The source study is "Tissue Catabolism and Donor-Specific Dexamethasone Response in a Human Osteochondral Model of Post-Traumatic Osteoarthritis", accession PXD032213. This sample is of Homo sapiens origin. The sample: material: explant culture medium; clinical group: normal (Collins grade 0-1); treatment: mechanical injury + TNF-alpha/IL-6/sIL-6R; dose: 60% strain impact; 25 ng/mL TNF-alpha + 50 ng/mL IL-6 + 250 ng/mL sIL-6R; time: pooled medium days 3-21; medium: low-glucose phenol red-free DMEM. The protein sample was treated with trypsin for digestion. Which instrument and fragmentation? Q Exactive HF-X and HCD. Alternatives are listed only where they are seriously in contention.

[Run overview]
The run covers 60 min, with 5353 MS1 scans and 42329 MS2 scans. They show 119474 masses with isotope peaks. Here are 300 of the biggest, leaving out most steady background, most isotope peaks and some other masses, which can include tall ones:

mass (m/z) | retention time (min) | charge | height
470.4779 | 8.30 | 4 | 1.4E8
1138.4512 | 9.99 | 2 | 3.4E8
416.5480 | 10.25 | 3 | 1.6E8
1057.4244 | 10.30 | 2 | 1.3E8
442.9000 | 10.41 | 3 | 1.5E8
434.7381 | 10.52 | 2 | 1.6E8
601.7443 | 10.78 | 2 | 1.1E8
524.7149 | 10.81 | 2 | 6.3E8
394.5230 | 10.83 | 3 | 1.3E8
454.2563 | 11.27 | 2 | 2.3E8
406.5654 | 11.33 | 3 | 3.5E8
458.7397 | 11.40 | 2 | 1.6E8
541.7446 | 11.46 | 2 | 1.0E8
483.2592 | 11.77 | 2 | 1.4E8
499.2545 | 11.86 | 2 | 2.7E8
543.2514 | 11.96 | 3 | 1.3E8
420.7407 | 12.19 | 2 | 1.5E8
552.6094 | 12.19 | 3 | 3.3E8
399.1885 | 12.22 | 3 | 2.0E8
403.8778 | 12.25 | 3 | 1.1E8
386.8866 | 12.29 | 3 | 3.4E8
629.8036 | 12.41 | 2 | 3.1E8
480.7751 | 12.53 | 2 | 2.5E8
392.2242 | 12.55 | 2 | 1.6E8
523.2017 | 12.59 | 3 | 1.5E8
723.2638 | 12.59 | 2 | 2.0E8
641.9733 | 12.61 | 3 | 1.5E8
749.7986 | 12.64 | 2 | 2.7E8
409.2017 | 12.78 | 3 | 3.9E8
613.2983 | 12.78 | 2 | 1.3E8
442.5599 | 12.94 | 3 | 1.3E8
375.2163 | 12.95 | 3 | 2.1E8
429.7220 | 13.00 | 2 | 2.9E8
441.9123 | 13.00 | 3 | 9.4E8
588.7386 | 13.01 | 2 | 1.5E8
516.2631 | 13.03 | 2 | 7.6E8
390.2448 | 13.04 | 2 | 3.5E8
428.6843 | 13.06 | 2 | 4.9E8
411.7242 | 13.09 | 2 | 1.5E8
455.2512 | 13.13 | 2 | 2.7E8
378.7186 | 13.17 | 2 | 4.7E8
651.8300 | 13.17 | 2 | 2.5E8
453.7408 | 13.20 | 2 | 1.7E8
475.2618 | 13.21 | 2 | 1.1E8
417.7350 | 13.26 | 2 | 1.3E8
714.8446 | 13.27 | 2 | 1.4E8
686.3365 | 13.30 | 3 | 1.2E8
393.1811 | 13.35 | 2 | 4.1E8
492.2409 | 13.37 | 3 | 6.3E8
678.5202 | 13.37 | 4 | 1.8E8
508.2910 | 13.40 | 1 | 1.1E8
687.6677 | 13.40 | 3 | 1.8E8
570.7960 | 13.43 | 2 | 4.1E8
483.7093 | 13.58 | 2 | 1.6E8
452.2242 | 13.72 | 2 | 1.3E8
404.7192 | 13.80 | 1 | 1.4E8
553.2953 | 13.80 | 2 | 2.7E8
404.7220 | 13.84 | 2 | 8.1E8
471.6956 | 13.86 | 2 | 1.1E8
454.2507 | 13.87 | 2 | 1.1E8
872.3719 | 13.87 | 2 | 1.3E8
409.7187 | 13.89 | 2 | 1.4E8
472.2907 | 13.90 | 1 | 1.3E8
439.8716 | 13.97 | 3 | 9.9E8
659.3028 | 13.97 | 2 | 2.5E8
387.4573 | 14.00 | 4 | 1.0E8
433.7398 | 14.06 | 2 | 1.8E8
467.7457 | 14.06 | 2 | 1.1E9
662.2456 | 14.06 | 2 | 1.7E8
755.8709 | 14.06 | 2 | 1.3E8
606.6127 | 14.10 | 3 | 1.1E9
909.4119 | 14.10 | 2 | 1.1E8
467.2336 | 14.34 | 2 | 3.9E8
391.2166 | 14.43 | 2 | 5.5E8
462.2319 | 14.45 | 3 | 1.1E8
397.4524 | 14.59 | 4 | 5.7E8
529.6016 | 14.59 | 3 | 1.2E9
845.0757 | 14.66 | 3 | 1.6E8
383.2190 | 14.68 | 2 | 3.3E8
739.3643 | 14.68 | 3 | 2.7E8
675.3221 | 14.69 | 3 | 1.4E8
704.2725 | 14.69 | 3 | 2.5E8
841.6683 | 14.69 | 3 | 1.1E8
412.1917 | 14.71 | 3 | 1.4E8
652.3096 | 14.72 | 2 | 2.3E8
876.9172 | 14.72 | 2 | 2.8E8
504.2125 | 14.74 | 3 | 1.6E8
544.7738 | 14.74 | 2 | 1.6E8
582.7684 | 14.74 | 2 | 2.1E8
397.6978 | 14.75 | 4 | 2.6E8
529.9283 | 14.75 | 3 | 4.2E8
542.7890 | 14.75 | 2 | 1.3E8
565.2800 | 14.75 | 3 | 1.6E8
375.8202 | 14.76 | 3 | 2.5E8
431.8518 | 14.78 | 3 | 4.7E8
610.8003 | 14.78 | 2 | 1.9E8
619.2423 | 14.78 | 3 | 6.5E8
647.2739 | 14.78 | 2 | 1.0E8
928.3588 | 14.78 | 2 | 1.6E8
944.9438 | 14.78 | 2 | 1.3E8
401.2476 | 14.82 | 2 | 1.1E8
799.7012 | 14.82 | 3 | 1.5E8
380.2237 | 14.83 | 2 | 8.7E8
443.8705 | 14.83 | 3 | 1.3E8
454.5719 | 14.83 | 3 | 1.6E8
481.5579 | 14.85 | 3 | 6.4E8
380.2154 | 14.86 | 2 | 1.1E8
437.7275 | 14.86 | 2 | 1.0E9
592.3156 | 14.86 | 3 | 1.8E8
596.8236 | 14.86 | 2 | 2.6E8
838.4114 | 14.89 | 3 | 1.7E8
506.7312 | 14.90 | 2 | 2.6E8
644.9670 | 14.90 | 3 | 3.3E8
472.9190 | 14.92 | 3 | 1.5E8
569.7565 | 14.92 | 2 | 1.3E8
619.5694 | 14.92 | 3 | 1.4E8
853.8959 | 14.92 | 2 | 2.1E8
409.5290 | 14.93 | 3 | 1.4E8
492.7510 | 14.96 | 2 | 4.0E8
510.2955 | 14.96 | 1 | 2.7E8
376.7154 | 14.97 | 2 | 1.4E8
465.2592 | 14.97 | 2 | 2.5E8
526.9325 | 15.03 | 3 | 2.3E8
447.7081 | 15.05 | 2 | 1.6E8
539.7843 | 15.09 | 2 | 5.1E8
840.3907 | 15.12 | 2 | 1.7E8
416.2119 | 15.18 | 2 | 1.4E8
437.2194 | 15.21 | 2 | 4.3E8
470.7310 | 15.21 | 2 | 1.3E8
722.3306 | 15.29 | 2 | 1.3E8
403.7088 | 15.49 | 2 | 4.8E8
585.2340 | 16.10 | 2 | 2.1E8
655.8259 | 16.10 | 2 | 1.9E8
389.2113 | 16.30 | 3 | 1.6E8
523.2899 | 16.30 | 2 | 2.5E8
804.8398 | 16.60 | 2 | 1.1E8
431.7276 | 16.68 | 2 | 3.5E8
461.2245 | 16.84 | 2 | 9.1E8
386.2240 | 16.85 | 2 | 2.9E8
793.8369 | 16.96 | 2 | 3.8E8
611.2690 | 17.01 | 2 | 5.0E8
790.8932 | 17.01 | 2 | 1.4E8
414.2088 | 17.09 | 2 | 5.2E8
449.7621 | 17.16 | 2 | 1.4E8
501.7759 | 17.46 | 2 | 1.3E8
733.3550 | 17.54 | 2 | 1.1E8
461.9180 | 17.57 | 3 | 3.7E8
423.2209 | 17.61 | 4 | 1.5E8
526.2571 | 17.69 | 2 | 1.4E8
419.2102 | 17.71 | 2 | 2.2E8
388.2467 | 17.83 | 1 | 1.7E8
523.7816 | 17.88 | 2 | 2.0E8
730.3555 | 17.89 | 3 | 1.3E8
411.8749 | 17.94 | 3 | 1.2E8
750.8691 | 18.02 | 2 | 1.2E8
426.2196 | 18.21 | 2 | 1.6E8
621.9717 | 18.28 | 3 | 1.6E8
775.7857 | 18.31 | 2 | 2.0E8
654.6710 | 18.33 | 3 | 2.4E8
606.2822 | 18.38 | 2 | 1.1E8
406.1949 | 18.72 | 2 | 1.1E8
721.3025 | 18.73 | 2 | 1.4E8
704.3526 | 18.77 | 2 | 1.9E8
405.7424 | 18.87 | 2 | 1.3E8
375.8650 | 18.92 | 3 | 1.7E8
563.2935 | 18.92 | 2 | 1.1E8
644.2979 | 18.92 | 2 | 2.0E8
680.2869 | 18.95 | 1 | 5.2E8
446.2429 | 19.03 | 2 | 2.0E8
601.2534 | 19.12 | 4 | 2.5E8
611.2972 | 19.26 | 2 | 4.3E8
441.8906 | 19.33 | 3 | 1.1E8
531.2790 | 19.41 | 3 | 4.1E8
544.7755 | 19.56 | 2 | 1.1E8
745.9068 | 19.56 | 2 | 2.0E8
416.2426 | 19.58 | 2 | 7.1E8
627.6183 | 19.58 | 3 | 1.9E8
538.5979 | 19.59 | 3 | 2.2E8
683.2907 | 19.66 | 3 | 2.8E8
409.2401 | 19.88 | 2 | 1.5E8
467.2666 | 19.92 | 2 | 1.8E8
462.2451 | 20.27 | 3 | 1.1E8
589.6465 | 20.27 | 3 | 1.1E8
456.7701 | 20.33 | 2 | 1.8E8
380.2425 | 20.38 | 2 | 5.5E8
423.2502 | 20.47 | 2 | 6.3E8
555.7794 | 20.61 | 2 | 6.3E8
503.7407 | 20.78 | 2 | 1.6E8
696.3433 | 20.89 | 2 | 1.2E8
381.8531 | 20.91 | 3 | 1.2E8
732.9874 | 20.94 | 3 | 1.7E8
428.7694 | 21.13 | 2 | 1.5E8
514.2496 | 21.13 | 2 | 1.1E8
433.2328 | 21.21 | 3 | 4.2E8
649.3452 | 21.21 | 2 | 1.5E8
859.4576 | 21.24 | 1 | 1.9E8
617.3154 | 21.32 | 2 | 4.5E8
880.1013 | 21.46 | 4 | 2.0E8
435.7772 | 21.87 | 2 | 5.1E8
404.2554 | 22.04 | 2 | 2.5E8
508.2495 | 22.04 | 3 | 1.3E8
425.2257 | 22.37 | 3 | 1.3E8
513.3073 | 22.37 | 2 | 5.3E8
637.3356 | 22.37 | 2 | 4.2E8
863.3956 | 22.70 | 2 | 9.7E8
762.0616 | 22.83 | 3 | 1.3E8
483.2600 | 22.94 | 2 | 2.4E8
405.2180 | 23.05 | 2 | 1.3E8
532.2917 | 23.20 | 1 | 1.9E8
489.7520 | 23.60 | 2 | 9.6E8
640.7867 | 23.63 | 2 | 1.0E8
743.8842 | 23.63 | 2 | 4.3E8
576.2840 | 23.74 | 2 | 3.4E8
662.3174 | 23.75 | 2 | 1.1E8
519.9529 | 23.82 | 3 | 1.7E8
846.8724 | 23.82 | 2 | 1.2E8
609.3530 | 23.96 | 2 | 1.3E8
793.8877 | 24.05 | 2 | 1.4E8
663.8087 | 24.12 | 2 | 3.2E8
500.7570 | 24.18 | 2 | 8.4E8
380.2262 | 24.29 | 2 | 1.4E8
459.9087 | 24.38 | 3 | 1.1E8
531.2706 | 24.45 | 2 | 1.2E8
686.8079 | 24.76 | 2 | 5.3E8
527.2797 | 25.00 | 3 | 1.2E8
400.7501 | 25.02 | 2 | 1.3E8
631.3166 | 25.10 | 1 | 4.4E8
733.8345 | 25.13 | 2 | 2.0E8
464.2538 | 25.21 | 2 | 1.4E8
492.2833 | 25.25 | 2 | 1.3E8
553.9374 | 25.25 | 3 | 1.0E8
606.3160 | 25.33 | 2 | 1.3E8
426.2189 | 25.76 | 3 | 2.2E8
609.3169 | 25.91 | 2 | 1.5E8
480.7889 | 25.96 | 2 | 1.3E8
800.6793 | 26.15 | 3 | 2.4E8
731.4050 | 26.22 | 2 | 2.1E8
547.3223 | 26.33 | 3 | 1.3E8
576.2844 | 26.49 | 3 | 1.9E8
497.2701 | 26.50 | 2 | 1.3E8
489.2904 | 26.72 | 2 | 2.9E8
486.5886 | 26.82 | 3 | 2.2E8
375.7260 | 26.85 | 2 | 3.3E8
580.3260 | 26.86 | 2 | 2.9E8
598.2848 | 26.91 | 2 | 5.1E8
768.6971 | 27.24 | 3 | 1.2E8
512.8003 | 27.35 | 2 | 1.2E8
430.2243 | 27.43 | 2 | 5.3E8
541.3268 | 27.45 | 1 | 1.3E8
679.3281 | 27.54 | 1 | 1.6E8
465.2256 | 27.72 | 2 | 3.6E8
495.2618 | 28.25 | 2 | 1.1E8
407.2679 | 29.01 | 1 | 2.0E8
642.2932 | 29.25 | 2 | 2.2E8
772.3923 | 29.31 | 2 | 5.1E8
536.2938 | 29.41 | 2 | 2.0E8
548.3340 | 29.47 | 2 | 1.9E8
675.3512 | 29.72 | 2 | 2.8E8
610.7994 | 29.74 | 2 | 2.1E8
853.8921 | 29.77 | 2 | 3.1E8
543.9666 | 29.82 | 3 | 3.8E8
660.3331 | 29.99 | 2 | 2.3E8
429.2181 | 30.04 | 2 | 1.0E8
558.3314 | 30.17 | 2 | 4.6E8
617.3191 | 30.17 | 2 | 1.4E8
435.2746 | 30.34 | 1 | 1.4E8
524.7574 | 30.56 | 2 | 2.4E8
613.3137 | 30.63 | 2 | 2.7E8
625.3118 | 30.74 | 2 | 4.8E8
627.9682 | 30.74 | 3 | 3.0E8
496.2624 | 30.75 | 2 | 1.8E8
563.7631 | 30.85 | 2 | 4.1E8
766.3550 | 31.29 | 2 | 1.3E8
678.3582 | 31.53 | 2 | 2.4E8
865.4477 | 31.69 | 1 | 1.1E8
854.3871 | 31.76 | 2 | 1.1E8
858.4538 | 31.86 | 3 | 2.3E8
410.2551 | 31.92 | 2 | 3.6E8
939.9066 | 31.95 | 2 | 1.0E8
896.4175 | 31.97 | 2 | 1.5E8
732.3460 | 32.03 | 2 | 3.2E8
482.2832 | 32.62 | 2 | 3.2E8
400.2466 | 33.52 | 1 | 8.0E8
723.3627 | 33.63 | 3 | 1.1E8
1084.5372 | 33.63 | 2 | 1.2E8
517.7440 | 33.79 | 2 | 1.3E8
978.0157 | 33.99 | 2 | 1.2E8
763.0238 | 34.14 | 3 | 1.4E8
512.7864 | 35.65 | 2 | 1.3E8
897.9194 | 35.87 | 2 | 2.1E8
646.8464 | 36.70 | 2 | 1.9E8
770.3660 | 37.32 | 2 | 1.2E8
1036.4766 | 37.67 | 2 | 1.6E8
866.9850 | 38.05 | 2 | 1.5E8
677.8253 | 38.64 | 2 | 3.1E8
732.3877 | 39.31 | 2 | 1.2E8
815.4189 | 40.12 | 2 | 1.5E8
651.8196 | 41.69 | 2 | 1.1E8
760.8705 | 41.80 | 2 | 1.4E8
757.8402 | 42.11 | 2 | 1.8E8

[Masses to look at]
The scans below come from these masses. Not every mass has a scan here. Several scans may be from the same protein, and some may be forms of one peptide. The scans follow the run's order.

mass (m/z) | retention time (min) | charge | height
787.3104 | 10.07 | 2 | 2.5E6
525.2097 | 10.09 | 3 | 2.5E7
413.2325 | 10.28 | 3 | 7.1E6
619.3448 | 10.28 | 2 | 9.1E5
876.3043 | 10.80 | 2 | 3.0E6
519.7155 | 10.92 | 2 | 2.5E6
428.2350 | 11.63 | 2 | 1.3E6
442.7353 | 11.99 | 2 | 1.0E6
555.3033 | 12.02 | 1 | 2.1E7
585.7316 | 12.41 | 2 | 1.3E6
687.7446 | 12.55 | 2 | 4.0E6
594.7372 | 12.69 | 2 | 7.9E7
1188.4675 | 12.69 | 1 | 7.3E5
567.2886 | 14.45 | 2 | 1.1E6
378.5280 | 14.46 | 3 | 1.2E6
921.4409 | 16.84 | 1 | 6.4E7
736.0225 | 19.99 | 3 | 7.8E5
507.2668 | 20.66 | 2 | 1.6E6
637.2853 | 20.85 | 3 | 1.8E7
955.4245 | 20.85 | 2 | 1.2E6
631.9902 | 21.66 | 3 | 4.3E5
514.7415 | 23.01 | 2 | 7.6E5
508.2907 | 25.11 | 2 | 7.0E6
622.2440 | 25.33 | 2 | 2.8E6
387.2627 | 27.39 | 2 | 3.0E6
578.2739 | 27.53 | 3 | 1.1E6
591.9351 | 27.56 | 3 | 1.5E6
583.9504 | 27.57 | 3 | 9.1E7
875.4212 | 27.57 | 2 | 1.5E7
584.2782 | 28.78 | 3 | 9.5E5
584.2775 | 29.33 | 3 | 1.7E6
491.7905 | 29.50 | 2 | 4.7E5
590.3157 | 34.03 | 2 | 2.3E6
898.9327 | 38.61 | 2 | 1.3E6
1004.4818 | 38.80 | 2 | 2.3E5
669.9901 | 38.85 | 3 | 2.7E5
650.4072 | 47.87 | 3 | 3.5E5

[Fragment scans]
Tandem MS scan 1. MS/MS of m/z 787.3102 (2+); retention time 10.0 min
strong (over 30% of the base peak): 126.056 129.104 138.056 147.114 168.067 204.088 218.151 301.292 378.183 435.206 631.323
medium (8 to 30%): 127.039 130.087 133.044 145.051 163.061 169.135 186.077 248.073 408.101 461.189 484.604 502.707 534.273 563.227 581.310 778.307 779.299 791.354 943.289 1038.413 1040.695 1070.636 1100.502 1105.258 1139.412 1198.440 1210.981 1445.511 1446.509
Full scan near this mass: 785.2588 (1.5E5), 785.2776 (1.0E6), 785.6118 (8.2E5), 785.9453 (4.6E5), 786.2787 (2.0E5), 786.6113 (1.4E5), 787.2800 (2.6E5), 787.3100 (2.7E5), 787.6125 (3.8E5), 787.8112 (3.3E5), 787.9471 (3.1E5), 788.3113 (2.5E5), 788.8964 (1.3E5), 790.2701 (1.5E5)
Assignments: 129.104 y1-H2O | 130.087 y1-NH3 | 133.044 imm(C(cam)) | 147.114 y1 | 218.151 y2 | 378.183 y3 | 408.101 int SC[Carbamidomethyl]C[Carbamidomethyl] | 435.206 y4 | 534.273 y5 | 631.323 y6 | 778.307 precursor-H2O²⁺ | 791.354 y7 | 943.289 b7 | 1038.413 y9 | 1139.412 b9 | 1198.440 y10 | 1445.511 y12 | 1446.509 y12+i
First choice: KSC[Carbamidomethyl]C[Carbamidomethyl]SC[Carbamidomethyl]C[Carbamidomethyl]PVGC[Carbamidomethyl]AK
Assignment confidence: 99%
Runners-up: none
From: Metallothionein-2 (MT2A, P02795) (or a close relative)

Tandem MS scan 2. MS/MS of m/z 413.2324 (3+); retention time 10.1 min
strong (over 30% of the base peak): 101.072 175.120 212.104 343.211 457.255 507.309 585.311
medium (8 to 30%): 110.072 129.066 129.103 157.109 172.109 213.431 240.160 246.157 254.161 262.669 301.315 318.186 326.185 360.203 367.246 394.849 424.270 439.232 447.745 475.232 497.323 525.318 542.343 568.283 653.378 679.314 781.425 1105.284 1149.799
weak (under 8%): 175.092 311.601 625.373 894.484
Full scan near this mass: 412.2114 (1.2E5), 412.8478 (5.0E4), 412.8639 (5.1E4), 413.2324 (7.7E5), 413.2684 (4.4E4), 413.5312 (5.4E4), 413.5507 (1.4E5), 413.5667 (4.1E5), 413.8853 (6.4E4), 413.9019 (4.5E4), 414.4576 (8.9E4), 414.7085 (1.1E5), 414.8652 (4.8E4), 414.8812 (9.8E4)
Assignments: 101.072 imm(Q) | 157.109 y1-H2O | 172.109 y3²⁺ | 175.120 y1 | 212.104 int NP | 246.157 y2 | 254.161 b2 | 318.186 b6-H2O²⁺ | 326.185 y3-NH3 | 343.211 y3 | 367.246 b3 | 424.270 b4 | 457.255 y4 | 497.323 a5 | 507.309 b5-H2O | 525.318 b5 | 568.283 y5-NH3 | 585.311 y5 | 653.378 b6
First choice: RPLGTQQNPAR
Assignment confidence: 99%
Runners-up: none
From: Collagen alpha-1(V) chain (COL5A1, P20908)

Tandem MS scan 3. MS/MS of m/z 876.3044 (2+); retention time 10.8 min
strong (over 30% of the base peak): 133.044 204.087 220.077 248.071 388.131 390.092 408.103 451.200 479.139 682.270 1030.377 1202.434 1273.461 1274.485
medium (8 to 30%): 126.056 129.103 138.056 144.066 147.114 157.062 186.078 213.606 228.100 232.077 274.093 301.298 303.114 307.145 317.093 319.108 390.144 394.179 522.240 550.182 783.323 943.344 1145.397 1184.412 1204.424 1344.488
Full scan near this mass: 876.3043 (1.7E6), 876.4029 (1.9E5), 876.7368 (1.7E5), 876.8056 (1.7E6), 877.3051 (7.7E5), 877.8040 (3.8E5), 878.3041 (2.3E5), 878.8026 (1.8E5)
Assignments: 129.103 y1-H2O | 133.044 a1 | 147.114 y1 | 220.077 a2 | 232.077 int C[Carbamidomethyl]A | 248.071 b2 | 303.114 int C[Carbamidomethyl]AA | 307.145 y2 | 319.108 int SC[Carbamidomethyl]A | 390.092 b3-H2O | 390.144 int SC[Carbamidomethyl]AA | 394.179 y3 | 408.103 b3 | 451.200 y4 | 479.139 b4 | 522.240 y5 | 550.182 b5 | 682.270 y6 | 783.323 y7 | 943.344 y8 | 1030.377 y9 | 1145.397 y10 | 1184.412 y11-H2O | 1202.434 y11 | 1273.461 y12 | 1344.488 y13
First choice: C[Carbamidomethyl]SC[Carbamidomethyl]AAGDSC[Carbamidomethyl]TC[Carbamidomethyl]AGSC[Carbamidomethyl]K
Assignment confidence: 99%
Runners-up: none
From: Metallothionein-2 (MT2A, P02795)

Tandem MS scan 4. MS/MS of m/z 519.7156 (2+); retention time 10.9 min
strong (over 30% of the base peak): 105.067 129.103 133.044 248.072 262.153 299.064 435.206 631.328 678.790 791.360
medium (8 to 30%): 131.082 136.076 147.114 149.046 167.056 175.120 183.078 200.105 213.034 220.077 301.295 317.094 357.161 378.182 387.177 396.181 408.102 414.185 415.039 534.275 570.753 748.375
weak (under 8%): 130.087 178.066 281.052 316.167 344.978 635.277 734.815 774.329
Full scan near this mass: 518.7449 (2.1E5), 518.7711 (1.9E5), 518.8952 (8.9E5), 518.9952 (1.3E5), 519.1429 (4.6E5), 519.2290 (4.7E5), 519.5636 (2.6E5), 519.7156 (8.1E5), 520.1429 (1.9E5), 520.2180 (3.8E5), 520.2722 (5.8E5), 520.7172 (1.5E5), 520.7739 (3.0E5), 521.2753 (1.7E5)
Against scan 1, the neutral mass is about 535.19 Da lighter. Recurring here: scan 1's y1, y3, y4, y5, y6 and y7. Shifted by that mass: that scan's b7 to 408.102 (b3 here).
Assignments: 129.103 y1-H2O | 130.087 y1-NH3 | 133.044 imm(C(cam)) | 147.114 y1 | 220.077 a2 | 248.072 b2 | 316.167 y6²⁺ | 357.161 int C[Carbamidomethyl]PV | 378.182 y3 | 396.181 y7²⁺ | 408.102 b3 | 414.185 int C[Carbamidomethyl]PVG | 435.206 y4 | 534.275 y5 | 631.328 y6 | 774.329 y7-NH3 | 791.360 y7
First choice: SC[Carbamidomethyl]C[Carbamidomethyl]PVGC[Carbamidomethyl]AK
Assignment confidence: 99%
Runners-up: none
From: Metallothionein-2 (MT2A, P02795) (or a close relative)

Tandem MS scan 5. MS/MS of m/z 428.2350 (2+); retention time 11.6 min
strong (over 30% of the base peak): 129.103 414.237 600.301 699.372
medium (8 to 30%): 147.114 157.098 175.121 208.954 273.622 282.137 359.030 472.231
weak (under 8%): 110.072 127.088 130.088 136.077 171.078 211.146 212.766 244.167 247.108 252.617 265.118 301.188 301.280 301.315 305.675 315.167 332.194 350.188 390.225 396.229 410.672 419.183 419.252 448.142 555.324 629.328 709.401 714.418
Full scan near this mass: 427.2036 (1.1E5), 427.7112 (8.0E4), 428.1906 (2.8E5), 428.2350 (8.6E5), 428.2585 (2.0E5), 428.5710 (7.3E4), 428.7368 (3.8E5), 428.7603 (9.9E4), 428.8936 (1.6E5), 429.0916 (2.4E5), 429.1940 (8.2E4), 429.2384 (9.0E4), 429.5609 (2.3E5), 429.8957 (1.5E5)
Assignments: 129.103 a2 | 130.088 y1-NH3 | 147.114 y1 | 157.098 b2 | 171.078 int P[Oxidation]G | 244.167 y2 | 301.188 y3 | 350.188 y7²⁺ | 396.229 y4-H2O | 414.237 y4 | 600.301 y6 | 699.372 y7
First choice: GVVGEP[Oxidation]GPK
Assignment confidence: 90%
Runners-up: none
From: Collagen alpha-1(IX) chain (COL9A1, P20849)

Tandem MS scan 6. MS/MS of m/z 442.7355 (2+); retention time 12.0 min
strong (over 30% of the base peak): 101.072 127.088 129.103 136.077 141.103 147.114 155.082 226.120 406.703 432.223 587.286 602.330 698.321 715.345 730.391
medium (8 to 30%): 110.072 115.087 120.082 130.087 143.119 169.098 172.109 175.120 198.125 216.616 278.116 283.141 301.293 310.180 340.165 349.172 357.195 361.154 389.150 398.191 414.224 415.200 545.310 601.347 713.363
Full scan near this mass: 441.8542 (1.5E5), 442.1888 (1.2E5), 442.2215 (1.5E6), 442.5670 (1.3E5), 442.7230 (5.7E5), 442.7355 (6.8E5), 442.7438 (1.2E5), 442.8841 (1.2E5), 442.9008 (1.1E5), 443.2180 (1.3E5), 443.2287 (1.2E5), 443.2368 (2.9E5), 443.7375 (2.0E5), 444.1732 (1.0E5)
Assignments: 101.072 imm(Q) | 127.088 a2 | 155.082 b2 | 175.120 y1 | 216.616 y4²⁺ | 283.141 b3 | 340.165 b4 | 414.224 y8²⁺ | 415.200 y4-NH3 | 432.223 y4 | 545.310 y5 | 602.330 y6 | 713.363 y7-NH3 | 730.391 y7
First choice: GPQGLP[Oxidation]GSR
Assignment confidence: 70%
Runners-up: none
From: Collagen alpha-1(IX) chain (COL9A1, P20849), if the peptide is right

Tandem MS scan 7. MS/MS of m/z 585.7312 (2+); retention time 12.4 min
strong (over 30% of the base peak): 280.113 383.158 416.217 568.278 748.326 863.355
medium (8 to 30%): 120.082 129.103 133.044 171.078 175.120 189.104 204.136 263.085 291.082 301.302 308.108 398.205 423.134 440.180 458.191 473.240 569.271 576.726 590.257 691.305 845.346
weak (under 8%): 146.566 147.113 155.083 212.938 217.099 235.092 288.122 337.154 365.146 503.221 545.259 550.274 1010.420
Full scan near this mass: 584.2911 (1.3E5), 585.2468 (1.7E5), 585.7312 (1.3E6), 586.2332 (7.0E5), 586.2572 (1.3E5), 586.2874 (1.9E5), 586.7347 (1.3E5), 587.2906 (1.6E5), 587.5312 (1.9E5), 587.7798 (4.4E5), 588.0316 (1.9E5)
Assignments: 120.082 imm(F) | 133.044 a1 | 175.120 y1 | 280.113 a2 | 308.108 b2 | 337.154 y7-H2O²⁺ | 423.134 b3 | 503.221 y5 | 576.726 precursor-H2O²⁺ | 590.257 y6 | 691.305 y7 | 748.326 y8 | 845.346 y9-H2O | 863.355 y9 | 1010.420 y10
First choice: C[Carbamidomethyl]FDGTSDGS[Dehydrated]SR
Assignment confidence: 30%
Runners-up: C[Carbamidomethyl]FDGTSDGSS[Dehydrated]R, probability 30%; C[Carbamidomethyl]FDGTSD[Dehydrated]GSSR, probability 25%
Same sequence; the site is what is uncertain.
From: Cartilage intermediate layer protein 1 (CILP, O75339)

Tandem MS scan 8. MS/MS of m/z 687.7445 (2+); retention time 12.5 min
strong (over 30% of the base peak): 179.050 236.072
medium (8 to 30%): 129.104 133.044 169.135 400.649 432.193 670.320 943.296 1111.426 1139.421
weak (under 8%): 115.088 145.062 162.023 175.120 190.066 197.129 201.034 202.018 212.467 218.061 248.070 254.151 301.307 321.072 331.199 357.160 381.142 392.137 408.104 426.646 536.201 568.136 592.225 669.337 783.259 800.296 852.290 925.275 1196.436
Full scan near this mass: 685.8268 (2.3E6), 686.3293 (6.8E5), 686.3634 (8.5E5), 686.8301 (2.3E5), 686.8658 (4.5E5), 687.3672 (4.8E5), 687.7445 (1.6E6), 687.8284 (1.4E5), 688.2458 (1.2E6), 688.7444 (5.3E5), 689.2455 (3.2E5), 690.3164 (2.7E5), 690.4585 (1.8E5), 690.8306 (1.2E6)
Compared with scan 1, this peptide measures about 199.13 Da lighter. Shared peaks include that scan's b7 and b9. Moved by the same mass: scan 1's y3 to 179.050 (y1 here), y4 to 236.072 (y2 here), y6 to 432.193 (y4 here), y7 to 592.225 (y5 here).
Assignments: 133.044 imm(C(cam)) | 169.135 int PV-CO | 179.050 y1 | 197.129 int PV | 218.061 y2-H2O | 236.072 y2 | 248.070 int SC[Carbamidomethyl] | 254.151 int PVG | 321.072 int C[Carbamidomethyl]C[Carbamidomethyl] | 357.160 int C[Carbamidomethyl]PV | 392.137 b6²⁺ | 408.104 int SC[Carbamidomethyl]C[Carbamidomethyl] | 432.193 y4 | 536.201 b4 | 568.136 int C[Carbamidomethyl]C[Carbamidomethyl]SC[Carbamidomethyl] | 592.225 y5 | 783.259 b6 | 925.275 b7-H2O | 943.296 b7 | 1111.426 a9 | 1139.421 b9 | 1196.436 b10
First choice: KSC[Carbamidomethyl]C[Carbamidomethyl]SC[Carbamidomethyl]C[Carbamidomethyl]PVGC[Carbamidomethyl]
Assignment confidence: 99%
Runners-up: none
From: Metallothionein-2 (MT2A, P02795) (or a close relative)

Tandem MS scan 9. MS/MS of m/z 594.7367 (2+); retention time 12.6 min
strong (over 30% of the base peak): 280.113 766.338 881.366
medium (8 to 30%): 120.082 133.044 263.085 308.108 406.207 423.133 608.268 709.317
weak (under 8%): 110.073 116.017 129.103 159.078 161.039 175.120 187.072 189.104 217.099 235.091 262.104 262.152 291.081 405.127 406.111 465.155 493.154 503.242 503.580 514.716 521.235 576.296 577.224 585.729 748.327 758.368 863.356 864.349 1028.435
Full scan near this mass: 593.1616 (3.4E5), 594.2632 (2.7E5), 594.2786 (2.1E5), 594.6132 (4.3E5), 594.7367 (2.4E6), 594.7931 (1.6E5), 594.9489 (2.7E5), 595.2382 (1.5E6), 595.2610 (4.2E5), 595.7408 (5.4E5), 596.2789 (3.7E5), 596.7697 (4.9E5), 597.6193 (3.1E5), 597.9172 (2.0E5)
Assignments: 120.082 imm(F) | 133.044 a1 | 159.078 int GT | 175.120 y1 | 262.152 y2 | 280.113 a2 | 308.108 b2 | 405.127 b3-H2O | 406.207 y4 | 423.133 b3 | 514.716 y10²⁺ | 521.235 y5 | 585.729 precursor-H2O²⁺ | 608.268 y6 | 709.317 y7 | 748.327 y8-H2O | 766.338 y8 | 863.356 y9-H2O | 881.366 y9 | 1028.435 y10
First choice: C[Carbamidomethyl]FDGTSDGSSR
Assignment confidence: 99%
Runners-up: none
From: Cartilage intermediate layer protein 1 (CILP, O75339)

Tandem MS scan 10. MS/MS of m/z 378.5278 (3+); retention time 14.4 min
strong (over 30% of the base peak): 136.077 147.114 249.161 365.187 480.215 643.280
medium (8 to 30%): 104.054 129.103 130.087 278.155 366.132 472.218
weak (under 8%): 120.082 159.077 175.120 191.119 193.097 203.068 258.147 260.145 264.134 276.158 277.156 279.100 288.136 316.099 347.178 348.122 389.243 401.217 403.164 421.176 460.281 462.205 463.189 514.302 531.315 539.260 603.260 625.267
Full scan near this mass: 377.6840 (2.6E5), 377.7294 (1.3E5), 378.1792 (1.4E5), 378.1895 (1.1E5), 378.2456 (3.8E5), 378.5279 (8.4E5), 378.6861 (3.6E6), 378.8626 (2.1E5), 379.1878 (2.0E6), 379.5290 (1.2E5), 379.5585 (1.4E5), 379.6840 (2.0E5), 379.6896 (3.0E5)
Assignments: 104.054 imm(M) | 129.103 y1-H2O | 130.087 y1-NH3 | 147.114 y1 | 258.147 y2-H2O | 276.158 y2 | 389.243 y3 | 460.281 y4 | 472.218 b4 | 531.315 y5 | 603.260 b5
First choice: AREDMAALEK
Assignment confidence: 99%
Runners-up: none
From: Tubulin alpha-1B chain (TUBA1B, P68363) (or a close relative)

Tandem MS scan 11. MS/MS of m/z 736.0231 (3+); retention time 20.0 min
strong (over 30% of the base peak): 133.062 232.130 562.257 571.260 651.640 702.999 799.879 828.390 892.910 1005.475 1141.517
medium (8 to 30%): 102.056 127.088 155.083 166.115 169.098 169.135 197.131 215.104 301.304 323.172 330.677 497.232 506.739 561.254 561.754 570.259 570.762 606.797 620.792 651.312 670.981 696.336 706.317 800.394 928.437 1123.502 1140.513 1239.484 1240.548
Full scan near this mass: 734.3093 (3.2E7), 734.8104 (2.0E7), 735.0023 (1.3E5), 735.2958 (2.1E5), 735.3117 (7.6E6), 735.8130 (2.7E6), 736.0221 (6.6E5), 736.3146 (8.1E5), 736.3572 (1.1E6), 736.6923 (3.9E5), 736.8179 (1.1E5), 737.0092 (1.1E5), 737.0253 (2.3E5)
Assignments: 102.056 imm(E) | 166.115 y2²⁺ | 169.135 a2 | 197.131 b2 | 323.172 int PGPA | 330.677 y5²⁺ | 651.312 y12²⁺ | 651.640 y19³⁺ | 702.999 y21³⁺ | 799.879 y15²⁺ | 828.390 y16²⁺ | 892.910 y17²⁺ | 928.437 y18²⁺ | 1005.475 y20²⁺
First choice: VPGPAEGPAEPAAEASDEAERR
Assignment confidence: 90%
Runners-up: none
From: Transmembrane protein 132A (TMEM132A, Q24JP5)

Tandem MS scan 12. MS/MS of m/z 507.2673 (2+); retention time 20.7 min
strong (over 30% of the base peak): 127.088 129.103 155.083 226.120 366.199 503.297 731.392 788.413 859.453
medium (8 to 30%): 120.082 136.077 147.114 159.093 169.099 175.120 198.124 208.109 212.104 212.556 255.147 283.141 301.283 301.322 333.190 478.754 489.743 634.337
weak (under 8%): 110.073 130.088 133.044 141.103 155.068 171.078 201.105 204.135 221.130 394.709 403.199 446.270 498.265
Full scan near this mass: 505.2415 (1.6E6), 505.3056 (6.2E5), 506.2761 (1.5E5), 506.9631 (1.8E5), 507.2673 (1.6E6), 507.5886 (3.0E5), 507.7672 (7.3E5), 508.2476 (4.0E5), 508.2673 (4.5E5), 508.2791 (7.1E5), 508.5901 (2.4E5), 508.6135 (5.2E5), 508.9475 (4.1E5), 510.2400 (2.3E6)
Assignments: 127.088 a2 | 141.103 int PA-CO | 155.083 b2 | 169.099 int PA | 175.120 y1 | 198.124 a3 | 208.109 b3-H2O | 226.120 b3 | 255.147 a4 | 283.141 b4 | 333.190 y3 | 366.199 y7²⁺ | 394.709 y8²⁺ | 446.270 y4 | 478.754 y10²⁺ | 498.265 precursor-H2O²⁺ | 503.297 y5 | 634.337 y6 | 731.392 y7 | 788.413 y8 | 859.453 y9
First choice: GPAGPMGLTGR
Assignment confidence: 99%
Runners-up: none
From: Collagen alpha-1(V) chain (COL5A1, P20908)

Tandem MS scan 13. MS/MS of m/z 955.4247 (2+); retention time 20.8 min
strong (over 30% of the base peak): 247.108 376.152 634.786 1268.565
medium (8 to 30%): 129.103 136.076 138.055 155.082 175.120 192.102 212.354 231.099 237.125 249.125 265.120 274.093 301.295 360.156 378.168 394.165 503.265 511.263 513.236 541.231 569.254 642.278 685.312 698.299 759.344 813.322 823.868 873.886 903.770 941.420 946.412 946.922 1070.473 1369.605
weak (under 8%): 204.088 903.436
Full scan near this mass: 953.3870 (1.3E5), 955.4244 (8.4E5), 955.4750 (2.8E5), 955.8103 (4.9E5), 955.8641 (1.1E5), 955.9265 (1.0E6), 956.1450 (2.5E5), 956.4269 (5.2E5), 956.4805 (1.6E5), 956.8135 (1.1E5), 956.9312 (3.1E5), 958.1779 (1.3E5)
Assignments: 136.076 imm(Y) | 175.120 y1 | 231.099 int TE | 237.125 a2 | 247.108 b2-H2O | 249.125 int FT | 265.120 b2 | 360.156 int TEF-H2O | 376.152 b3-H2O | 378.168 int TEF | 394.165 b3 | 513.236 a4 | 541.231 b4 | 569.254 y4 | 634.786 y10²⁺ | 642.278 b5 | 685.312 y11²⁺ | 698.299 y5 | 813.322 y6 | 873.886 y14²⁺ | 941.420 y7 | 946.412 precursor-H2O²⁺ | 946.922 precursor-NH3²⁺ | 1070.473 y8 | 1268.565 y10 | 1369.605 y11
First choice: YTEFTPTEKDEYAC[Carbamidomethyl]R
Assignment confidence: 99%
Runners-up: none
From: Beta-2-microglobulin (B2M, P61769)

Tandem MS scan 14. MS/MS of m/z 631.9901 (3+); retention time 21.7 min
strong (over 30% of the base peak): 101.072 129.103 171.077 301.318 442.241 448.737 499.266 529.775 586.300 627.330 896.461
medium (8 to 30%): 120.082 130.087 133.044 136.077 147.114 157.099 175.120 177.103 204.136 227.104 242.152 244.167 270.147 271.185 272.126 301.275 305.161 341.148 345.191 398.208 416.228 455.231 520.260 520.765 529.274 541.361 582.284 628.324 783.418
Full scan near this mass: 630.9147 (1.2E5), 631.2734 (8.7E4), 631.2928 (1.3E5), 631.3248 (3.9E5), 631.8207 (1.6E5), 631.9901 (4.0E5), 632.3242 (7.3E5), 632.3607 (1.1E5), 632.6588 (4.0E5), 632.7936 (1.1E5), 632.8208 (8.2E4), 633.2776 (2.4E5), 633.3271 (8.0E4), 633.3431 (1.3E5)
Assignments: 101.072 imm(Q) | 129.103 a2 | 157.099 b2 | 175.120 y1 | 270.147 int P[Oxidation]GV | 345.191 y3 | 398.208 int P[Oxidation]GVQ | 442.241 y4 | 448.737 y9²⁺ | 455.231 int P[Oxidation]GVQG | 499.266 y5 | 627.330 y6 | 783.418 y8 | 896.461 y9
First choice: GVQGEQGATGLP[Oxidation]GVQGPP[Oxidation]GR
Assignment confidence: 40%
Runners-up: none
From: Collagen alpha-1(IX) chain (COL9A1, P20849), if the peptide is right

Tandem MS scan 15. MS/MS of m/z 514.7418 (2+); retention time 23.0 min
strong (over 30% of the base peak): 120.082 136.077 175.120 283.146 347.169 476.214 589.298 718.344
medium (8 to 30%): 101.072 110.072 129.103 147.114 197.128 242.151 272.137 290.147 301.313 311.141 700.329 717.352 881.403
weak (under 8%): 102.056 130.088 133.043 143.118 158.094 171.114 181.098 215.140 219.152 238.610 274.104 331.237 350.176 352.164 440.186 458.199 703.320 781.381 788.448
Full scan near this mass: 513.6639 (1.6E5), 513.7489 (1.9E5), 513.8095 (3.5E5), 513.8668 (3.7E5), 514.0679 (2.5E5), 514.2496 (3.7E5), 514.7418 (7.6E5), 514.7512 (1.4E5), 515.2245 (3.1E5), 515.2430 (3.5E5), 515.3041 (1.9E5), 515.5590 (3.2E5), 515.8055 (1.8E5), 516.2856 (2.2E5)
Assignments: 102.056 imm(E) | 120.082 imm(F) | 136.077 imm(Y) | 158.094 y1-NH3 | 175.120 y1 | 238.610 y4²⁺ | 272.137 y2-H2O | 283.146 a2 | 290.147 y2 | 311.141 b2 | 347.169 y3 | 440.186 b3 | 458.199 y4-H2O | 476.214 y4 | 589.298 y5 | 700.329 y6-H2O | 718.344 y6 | 881.403 y7
First choice: FYQ[Deamidated]IEGDR
Assignment confidence: 99%
Runners-up: none
From: Cartilage intermediate layer protein 1 (CILP, O75339)

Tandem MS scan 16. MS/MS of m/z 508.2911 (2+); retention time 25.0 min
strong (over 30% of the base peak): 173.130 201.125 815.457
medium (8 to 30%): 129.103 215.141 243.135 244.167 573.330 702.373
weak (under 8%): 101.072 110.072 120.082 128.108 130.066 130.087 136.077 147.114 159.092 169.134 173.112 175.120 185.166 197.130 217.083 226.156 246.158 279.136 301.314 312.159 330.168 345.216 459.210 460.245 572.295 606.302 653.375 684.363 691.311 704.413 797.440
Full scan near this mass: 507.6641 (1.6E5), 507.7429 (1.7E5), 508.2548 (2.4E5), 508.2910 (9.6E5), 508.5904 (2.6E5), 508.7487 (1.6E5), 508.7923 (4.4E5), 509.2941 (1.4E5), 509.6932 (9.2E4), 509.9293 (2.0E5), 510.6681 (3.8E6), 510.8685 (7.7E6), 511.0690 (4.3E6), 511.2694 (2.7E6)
Assignments: 129.103 y1-H2O | 130.087 y1-NH3 | 147.114 y1 | 173.130 a2 | 201.125 b2 | 215.141 int LE-CO | 217.083 int DT | 226.156 y2-H2O | 243.135 int LE | 244.167 y2 | 312.159 int IDT-H2O | 330.168 int IDT | 345.216 y3 | 459.210 int EIDT | 460.245 y4 | 573.330 y5 | 684.363 y6-H2O | 702.373 y6 | 797.440 y7-H2O | 815.457 y7
First choice: TVLEIDTPK
Assignment confidence: 99%
Runners-up: none
From: Collagen alpha-1(V) chain (COL5A1, P20908)

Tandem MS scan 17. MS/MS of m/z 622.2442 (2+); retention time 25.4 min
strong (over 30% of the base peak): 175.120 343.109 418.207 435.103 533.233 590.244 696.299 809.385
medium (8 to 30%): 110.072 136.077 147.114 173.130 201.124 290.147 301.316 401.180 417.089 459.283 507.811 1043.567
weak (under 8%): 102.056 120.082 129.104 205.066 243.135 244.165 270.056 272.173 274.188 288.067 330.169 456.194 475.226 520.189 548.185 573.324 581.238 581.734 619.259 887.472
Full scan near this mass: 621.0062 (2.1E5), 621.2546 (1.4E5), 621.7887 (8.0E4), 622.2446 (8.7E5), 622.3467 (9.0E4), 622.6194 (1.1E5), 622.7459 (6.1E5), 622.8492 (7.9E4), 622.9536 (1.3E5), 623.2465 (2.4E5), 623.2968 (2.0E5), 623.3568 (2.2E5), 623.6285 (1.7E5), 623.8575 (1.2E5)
Assignments: 136.077 imm(Y) | 175.120 y1 | 205.066 int GM[Oxidation] | 270.056 b3-H2O | 288.067 b3 | 290.147 y2 | 401.180 y3-NH3 | 417.089 b4-H2O | 418.207 y3 | 435.103 b4 | 520.189 a5 | 533.233 y4 | 548.185 b5 | 590.244 precursor-CH4SO²⁺ | 696.299 y5 | 809.385 y6
First choice: C[Pyro-carbamidomethyl]SGM[Oxidation]LYDQDR
Assignment confidence: 70%
Runners-up: none
From: Cartilage intermediate layer protein 1 (CILP, O75339), if the peptide is right

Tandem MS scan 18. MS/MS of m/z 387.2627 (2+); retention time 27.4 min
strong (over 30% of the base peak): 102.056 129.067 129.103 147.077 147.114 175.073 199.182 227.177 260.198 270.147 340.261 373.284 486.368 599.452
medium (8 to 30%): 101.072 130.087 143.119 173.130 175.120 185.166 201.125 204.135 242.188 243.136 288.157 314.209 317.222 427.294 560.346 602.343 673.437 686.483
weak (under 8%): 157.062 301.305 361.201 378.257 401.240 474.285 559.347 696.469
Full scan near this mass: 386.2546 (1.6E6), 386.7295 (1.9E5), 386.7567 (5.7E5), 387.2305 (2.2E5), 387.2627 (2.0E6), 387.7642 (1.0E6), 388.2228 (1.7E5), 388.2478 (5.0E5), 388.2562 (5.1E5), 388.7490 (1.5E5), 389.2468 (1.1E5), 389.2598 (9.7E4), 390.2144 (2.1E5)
Assignments: 129.103 y1-H2O | 130.087 y1-NH3 | 147.077 a2 | 147.114 y1 | 157.062 b2-H2O | 173.130 int SL-CO | 175.073 b2 | 199.182 int LI-CO | 201.125 int SL | 227.177 int LI | 242.188 y2-H2O | 260.198 y2 | 270.147 b3-H2O | 288.157 b3 | 314.209 int SLI | 340.261 int LII | 373.284 y3 | 378.257 precursor-H2O²⁺ | 401.240 b4 | 427.294 int SLII | 486.368 y4 | 599.452 y5 | 686.483 y6
First choice: SSLIILK
Assignment confidence: 85%
Runners-up: SSILIIK, probability 15%
I/L variants: identical fragment masses.
From: Titin (TTN, Q8WZ42) (or a close relative)

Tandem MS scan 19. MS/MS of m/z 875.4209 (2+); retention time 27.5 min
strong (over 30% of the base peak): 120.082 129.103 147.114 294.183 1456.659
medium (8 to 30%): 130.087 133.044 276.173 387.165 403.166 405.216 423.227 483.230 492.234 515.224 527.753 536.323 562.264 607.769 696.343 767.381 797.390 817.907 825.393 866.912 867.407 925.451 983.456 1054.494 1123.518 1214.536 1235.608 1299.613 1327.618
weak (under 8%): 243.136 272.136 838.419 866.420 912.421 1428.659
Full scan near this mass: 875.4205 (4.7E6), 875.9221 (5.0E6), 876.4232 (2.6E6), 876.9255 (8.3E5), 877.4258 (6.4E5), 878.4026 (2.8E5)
Assignments: 120.082 imm(F) | 129.103 y1-H2O | 130.087 y1-NH3 | 133.044 imm(C(cam)) | 147.114 y1 | 243.136 int LE | 272.136 b2 | 276.173 y2-H2O | 294.183 y2 | 387.165 b3 | 403.166 int C[Carbamidomethyl]LE | 405.216 y3-H2O | 423.227 y3 | 483.230 b9-H2O²⁺ | 492.234 b9²⁺ | 515.224 b4 | 527.753 b10²⁺ | 607.769 b11²⁺ | 696.343 y5 | 767.381 y6 | 797.390 a7 | 817.907 y14²⁺ | 825.393 b7 | 838.419 y7 | 866.420 precursor-H2O²⁺ | 866.912 precursor-NH3²⁺ | 867.407 precursor-NH3²⁺+i | 912.421 b8 | 925.451 y8 | 983.456 b9 | 1054.494 b10 | 1214.536 b11 | 1235.608 y11 | 1299.613 a12 | 1327.618 b12 | 1428.659 a13 | 1456.659 b13
First choice: DRDQPNVSAAC[Carbamidomethyl]LEFK
Assignment confidence: 99%
Runners-up: none
From: Cartilage intermediate layer protein 1 (CILP, O75339)

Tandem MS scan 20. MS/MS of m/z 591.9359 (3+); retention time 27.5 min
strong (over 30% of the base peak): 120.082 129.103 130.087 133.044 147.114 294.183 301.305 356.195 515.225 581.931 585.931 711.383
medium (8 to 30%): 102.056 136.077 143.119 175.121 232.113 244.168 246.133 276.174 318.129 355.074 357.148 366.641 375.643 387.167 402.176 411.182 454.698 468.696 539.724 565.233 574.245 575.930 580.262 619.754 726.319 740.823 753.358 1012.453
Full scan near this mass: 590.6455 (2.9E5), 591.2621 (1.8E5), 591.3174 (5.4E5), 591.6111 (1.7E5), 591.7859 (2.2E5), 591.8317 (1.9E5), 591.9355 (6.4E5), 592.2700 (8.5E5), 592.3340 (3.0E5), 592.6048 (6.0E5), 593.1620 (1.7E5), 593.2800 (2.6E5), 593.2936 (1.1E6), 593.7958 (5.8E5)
Assignments: none made
First choice: not identified

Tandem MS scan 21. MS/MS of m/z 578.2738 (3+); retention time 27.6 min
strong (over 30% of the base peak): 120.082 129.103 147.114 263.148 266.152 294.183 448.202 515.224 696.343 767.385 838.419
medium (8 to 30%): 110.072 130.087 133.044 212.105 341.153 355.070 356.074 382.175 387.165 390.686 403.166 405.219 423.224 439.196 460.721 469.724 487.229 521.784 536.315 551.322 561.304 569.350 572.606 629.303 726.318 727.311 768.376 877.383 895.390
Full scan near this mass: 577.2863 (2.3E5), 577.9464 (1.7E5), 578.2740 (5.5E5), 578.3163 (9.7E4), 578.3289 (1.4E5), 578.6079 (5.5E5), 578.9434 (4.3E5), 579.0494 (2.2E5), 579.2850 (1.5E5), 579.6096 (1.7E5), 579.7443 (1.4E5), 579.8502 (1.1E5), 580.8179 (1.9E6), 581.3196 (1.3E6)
Assignments: 120.082 imm(F) | 129.103 y1-H2O | 130.087 y1-NH3 | 133.044 imm(C(cam)) | 147.114 y1 | 294.183 y2 | 387.165 b3 | 403.166 int C[Carbamidomethyl]LE | 405.219 y3-H2O | 423.224 y3 | 439.196 b8-H2O²⁺ | 448.202 b8²⁺ | 487.229 a4 | 515.224 b4 | 536.315 y4 | 696.343 y5 | 767.385 y6 | 838.419 y7 | 877.383 b8-H2O | 895.390 b8
First choice: DRDQPN[Ammonia-loss]VSAAC[Carbamidomethyl]LEFK
Assignment confidence: 45%
Runners-up: none
From: Cartilage intermediate layer protein 1 (CILP, O75339), if the peptide is right

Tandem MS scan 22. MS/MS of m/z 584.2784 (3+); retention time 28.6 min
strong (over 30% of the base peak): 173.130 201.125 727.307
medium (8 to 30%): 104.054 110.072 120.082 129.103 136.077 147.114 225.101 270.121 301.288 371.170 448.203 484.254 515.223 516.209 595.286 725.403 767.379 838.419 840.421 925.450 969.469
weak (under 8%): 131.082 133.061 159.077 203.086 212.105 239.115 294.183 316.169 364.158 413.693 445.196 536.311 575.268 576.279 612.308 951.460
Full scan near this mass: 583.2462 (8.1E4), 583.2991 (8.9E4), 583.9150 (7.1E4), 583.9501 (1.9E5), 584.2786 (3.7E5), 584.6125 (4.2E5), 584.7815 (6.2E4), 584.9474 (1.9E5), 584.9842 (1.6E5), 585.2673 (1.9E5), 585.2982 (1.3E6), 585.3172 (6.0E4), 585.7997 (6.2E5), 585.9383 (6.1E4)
Against scan 19, the neutral mass is about 0.99 Da heavier. Shared peaks include that scan's y1, y2, y6, y7 and y8. Shifted by that mass: that scan's b4 to 516.209.
Assignments: 120.082 imm(F) | 129.103 y1-H2O | 147.114 y1 | 294.183 y2 | 364.158 b6²⁺ | 413.693 b7²⁺ | 448.203 b8-H2O²⁺ | 516.209 b4 | 536.311 y4 | 727.307 b6 | 767.379 y6 | 838.419 y7 | 925.450 y8
First choice: DRDQ[Deamidated]PNVSAAC[Carbamidomethyl]LEFK
Assignment confidence: 55%
Runners-up: DRDQPN[Deamidated]VSAAC[Carbamidomethyl]LEFK, probability 40%
Same sequence; the site is what is uncertain.
From: Cartilage intermediate layer protein 1 (CILP, O75339)

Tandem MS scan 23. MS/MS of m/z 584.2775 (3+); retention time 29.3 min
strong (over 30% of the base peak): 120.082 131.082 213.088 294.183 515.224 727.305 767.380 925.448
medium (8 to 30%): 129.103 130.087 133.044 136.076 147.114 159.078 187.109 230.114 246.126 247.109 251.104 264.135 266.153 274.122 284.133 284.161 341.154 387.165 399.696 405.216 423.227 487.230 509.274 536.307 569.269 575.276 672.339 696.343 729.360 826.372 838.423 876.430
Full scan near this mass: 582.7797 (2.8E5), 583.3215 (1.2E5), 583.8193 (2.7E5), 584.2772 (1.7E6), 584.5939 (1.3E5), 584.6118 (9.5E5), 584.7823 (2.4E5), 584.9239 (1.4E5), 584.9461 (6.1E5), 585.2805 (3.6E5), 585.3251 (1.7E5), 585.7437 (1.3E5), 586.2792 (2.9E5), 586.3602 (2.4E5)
Compared with scan 19, the neutral mass is about 0.98 Da heavier. Recurring here: scan 19's b4, y1, y2, y3, y5, y6, y7 and y8. Moved by the same mass: that scan's b7 to 826.372.
Assignments: 120.082 imm(F) | 129.103 y1-H2O | 130.087 y1-NH3 | 131.082 int SA-CO | 133.044 imm(C(cam)) | 147.114 y1 | 159.078 int SA | 187.109 int VS | 213.088 int PN[Deamidated] | 230.114 int SAA | 274.122 int C[Carbamidomethyl]L | 294.183 y2 | 387.165 b3 | 405.216 y3-H2O | 423.227 y3 | 487.230 a4 | 515.224 b4 | 536.307 y4 | 696.343 y5 | 727.305 b6 | 767.380 y6 | 826.372 b7 | 838.423 y7 | 925.448 y8
First choice: DRDQPN[Deamidated]VSAAC[Carbamidomethyl]LEFK
Assignment confidence: 95%
Runners-up: none
From: Cartilage intermediate layer protein 1 (CILP, O75339)

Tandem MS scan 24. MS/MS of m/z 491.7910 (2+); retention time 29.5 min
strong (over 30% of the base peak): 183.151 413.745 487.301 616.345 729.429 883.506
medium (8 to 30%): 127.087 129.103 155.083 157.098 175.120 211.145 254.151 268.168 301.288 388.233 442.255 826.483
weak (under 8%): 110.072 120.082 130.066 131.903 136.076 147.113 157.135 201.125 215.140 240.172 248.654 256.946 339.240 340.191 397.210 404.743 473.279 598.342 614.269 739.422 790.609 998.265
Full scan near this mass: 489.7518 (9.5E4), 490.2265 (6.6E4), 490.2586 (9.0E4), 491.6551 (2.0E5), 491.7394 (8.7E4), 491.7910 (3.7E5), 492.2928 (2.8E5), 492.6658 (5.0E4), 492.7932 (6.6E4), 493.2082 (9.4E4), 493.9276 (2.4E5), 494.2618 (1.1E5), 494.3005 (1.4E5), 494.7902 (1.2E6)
Assignments: 127.087 int GP-CO | 129.103 a2 | 155.083 int GP | 157.098 b2 | 175.120 y1 | 183.151 int PL-CO | 211.145 int PL | 254.151 b3 | 268.168 int GPL | 340.191 int PLE | 388.233 y3 | 397.210 int GPLE | 404.743 y7-H2O²⁺ | 413.745 y7²⁺ | 442.255 y8²⁺ | 487.301 y4 | 616.345 y5 | 729.429 y6 | 826.483 y7 | 883.506 y8
First choice: VGPLEVNVR
Assignment confidence: 99%
Runners-up: none
From: Cartilage intermediate layer protein 1 (CILP, O75339)

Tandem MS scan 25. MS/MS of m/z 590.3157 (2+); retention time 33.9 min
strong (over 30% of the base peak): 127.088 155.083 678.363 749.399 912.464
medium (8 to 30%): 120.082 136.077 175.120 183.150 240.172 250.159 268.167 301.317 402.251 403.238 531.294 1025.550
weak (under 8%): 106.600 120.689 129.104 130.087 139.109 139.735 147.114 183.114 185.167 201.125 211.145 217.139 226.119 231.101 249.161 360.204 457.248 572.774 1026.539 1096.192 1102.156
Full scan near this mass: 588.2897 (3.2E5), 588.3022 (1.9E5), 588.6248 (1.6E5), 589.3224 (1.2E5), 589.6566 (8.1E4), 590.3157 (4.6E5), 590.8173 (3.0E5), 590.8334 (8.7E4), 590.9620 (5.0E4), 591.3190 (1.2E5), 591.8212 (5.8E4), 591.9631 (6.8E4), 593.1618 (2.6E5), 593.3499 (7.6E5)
Assignments: 120.082 imm(F) | 127.088 a2 | 136.077 imm(Y) | 155.083 b2 | 175.120 y1 | 183.150 int PI-CO | 211.145 int PI | 240.172 a3 | 250.159 b3-H2O | 268.167 b3 | 402.251 y3 | 531.294 y4 | 678.363 y5 | 749.399 y6 | 912.464 y7 | 1025.550 y8
First choice: GPIYAFENLR
Assignment confidence: 99%
Runners-up: none
From: Cartilage intermediate layer protein 1 (CILP, O75339)

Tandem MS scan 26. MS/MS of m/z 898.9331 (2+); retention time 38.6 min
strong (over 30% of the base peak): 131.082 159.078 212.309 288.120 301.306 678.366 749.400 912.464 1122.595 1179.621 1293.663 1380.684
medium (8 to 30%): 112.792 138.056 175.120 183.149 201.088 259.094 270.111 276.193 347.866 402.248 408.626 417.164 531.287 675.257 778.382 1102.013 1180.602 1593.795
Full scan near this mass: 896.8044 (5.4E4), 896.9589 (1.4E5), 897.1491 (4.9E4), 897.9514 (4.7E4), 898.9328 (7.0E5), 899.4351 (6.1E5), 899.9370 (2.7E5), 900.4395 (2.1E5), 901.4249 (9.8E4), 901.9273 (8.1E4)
Compared with scan 25, this peptide measures about 617.23 Da heavier. Shared peaks include scan 25's y1, y3, y4, y5, y6 and y7.
Assignments: 131.082 a2 | 159.078 b2 | 175.120 y1 | 201.088 int AE | 259.094 int EE | 270.111 b3-H2O | 288.120 b3 | 402.248 y3 | 417.164 b4 | 531.287 y4 | 675.257 b7 | 678.366 y5 | 749.400 y6 | 912.464 y7 | 1122.595 y9 | 1179.621 y10 | 1293.663 y11 | 1380.684 y12
First choice: SAEESNGPIYAFENLR
Assignment confidence: 99%
Runners-up: none
From: Cartilage intermediate layer protein 1 (CILP, O75339)

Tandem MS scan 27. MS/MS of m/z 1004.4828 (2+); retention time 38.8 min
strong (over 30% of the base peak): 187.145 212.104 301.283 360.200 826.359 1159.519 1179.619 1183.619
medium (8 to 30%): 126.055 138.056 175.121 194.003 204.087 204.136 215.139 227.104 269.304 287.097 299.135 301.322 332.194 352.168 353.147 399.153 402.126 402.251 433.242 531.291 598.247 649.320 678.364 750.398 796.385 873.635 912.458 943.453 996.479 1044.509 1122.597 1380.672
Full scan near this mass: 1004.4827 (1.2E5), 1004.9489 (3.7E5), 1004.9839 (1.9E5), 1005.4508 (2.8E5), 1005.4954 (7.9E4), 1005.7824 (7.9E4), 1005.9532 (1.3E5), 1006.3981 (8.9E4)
Relative to scan 26, the neutral mass is about 211.10 Da heavier. Recurring here: that scan's y1, y3, y4, y5, y7, y9, y10 and y12.
Assignments: 175.121 y1 | 212.104 b2 | 299.135 b3 | 352.168 b4-H2O | 353.147 b4-NH3 | 402.251 y3 | 531.291 y4 | 678.364 y5 | 912.458 y7 | 1122.597 y9 | 1179.619 y10 | 1380.672 y12
First choice: PNSAEESNGPIYAFENLR
Assignment confidence: 99%
Runners-up: none
From: Cartilage intermediate layer protein 1 (CILP, O75339)

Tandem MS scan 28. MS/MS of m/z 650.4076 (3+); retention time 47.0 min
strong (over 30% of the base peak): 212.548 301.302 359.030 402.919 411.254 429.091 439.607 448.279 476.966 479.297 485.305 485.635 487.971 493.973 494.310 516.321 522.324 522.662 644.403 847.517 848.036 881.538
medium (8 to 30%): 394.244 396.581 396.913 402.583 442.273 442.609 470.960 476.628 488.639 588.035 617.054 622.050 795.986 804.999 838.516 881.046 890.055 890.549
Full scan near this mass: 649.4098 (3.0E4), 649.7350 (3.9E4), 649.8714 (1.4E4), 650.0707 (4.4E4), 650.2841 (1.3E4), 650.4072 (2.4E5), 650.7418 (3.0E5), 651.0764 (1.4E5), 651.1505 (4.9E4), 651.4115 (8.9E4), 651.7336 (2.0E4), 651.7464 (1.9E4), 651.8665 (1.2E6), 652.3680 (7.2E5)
Assignments: 485.305 y8-H2O²⁺ | 494.310 y8²⁺ | 644.403 b12²⁺ | 847.517 b8-NH3
First choice: VEIPVLGRPKPTVTWKK at M+1
Assignment confidence: 45%
Runners-up: none
From: Titin (TTN, Q8WZ42), if the peptide is right

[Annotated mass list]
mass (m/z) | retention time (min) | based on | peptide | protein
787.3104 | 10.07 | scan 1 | KSC[Carbamidomethyl]C[Carbamidomethyl]SC[Carbamidomethyl]C[Carbamidomethyl]PVGC[Carbamidomethyl]AK | MT2A (or a close relative)
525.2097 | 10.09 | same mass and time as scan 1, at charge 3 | KSC[Carbamidomethyl]C[Carbamidomethyl]SC[Carbamidomethyl]C[Carbamidomethyl]PVGC[Carbamidomethyl]AK | MT2A (or a close relative)
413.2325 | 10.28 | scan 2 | RPLGTQQNPAR | COL5A1
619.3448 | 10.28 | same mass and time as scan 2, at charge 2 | RPLGTQQNPAR | COL5A1
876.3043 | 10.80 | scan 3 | C[Carbamidomethyl]SC[Carbamidomethyl]AAGDSC[Carbamidomethyl]TC[Carbamidomethyl]AGSC[Carbamidomethyl]K | MT2A
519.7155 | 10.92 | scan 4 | SC[Carbamidomethyl]C[Carbamidomethyl]PVGC[Carbamidomethyl]AK | MT2A (or a close relative)
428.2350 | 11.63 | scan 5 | GVVGEP[Oxidation]GPK | COL9A1
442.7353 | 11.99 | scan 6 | GPQGLP[Oxidation]GSR (uncertain) | COL9A1, if the peptide is right
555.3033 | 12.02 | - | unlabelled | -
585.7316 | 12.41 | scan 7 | C[Carbamidomethyl]FDGTSDGS[Dehydrated]SR (site uncertain) | CILP
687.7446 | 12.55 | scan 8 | KSC[Carbamidomethyl]C[Carbamidomethyl]SC[Carbamidomethyl]C[Carbamidomethyl]PVGC[Carbamidomethyl] | MT2A (or a close relative)
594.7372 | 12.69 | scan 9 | C[Carbamidomethyl]FDGTSDGSSR | CILP
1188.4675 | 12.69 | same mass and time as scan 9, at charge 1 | C[Carbamidomethyl]FDGTSDGSSR | CILP
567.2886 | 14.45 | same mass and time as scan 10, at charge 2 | AREDMAALEK | TUBA1B (or a close relative)
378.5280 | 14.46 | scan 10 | AREDMAALEK | TUBA1B (or a close relative)
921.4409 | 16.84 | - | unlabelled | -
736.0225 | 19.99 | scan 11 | VPGPAEGPAEPAAEASDEAERR | TMEM132A
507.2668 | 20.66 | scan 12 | GPAGPMGLTGR | COL5A1
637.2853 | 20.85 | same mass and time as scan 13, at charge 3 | YTEFTPTEKDEYAC[Carbamidomethyl]R | B2M
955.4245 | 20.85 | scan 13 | YTEFTPTEKDEYAC[Carbamidomethyl]R | B2M
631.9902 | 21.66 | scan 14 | GVQGEQGATGLP[Oxidation]GVQGPP[Oxidation]GR (only a guess) | COL9A1, if the peptide is right
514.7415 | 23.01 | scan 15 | FYQ[Deamidated]IEGDR | CILP
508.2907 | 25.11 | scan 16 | TVLEIDTPK | COL5A1
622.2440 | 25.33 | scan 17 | C[Pyro-carbamidomethyl]SGM[Oxidation]LYDQDR (uncertain) | CILP, if the peptide is right
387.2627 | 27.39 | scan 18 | SSLIILK | TTN (or a close relative)
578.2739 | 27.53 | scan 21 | DRDQPN[Ammonia-loss]VSAAC[Carbamidomethyl]LEFK (only a guess) | CILP, if the peptide is right
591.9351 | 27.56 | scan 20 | unlabelled | -
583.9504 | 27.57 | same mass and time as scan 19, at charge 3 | DRDQPNVSAAC[Carbamidomethyl]LEFK | CILP
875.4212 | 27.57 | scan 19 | DRDQPNVSAAC[Carbamidomethyl]LEFK | CILP
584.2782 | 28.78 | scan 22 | DRDQ[Deamidated]PNVSAAC[Carbamidomethyl]LEFK (site uncertain) | CILP
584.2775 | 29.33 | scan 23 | DRDQPN[Deamidated]VSAAC[Carbamidomethyl]LEFK | CILP
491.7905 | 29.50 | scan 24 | VGPLEVNVR | CILP
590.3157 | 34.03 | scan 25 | GPIYAFENLR | CILP
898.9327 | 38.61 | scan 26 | SAEESNGPIYAFENLR | CILP
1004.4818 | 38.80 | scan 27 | PNSAEESNGPIYAFENLR | CILP
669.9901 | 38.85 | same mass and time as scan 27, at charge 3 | PNSAEESNGPIYAFENLR | CILP
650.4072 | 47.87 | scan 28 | VEIPVLGRPKPTVTWKK at M+1 (only a guess) | TTN, if the peptide is right

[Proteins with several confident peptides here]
- Scans 1, 3, 4 and 8: 4 peptides of Metallothionein-2 (MT2A, P02795). These scans cover residues 5-20 and 31-43 of its 61 residues. 3 of the peptides could also come from a close relative.
- Scans 2, 12 and 16: 3 peptides of Collagen alpha-1(V) chain (COL5A1, P20908). These scans cover residues 559-569, 1627-1637 and 1798-1806 of its 1838 residues.
- Scans 7, 9, 15, 19, 22, 23, 24, 25, 26 and 27: 7 peptides of Cartilage intermediate layer protein 1 (CILP, O75339). These scans cover residues 883-900, 914-921, 961-969, 995-1009 and 1095-1105 of its 1184 residues. Scans 17 and 21 may belong here too.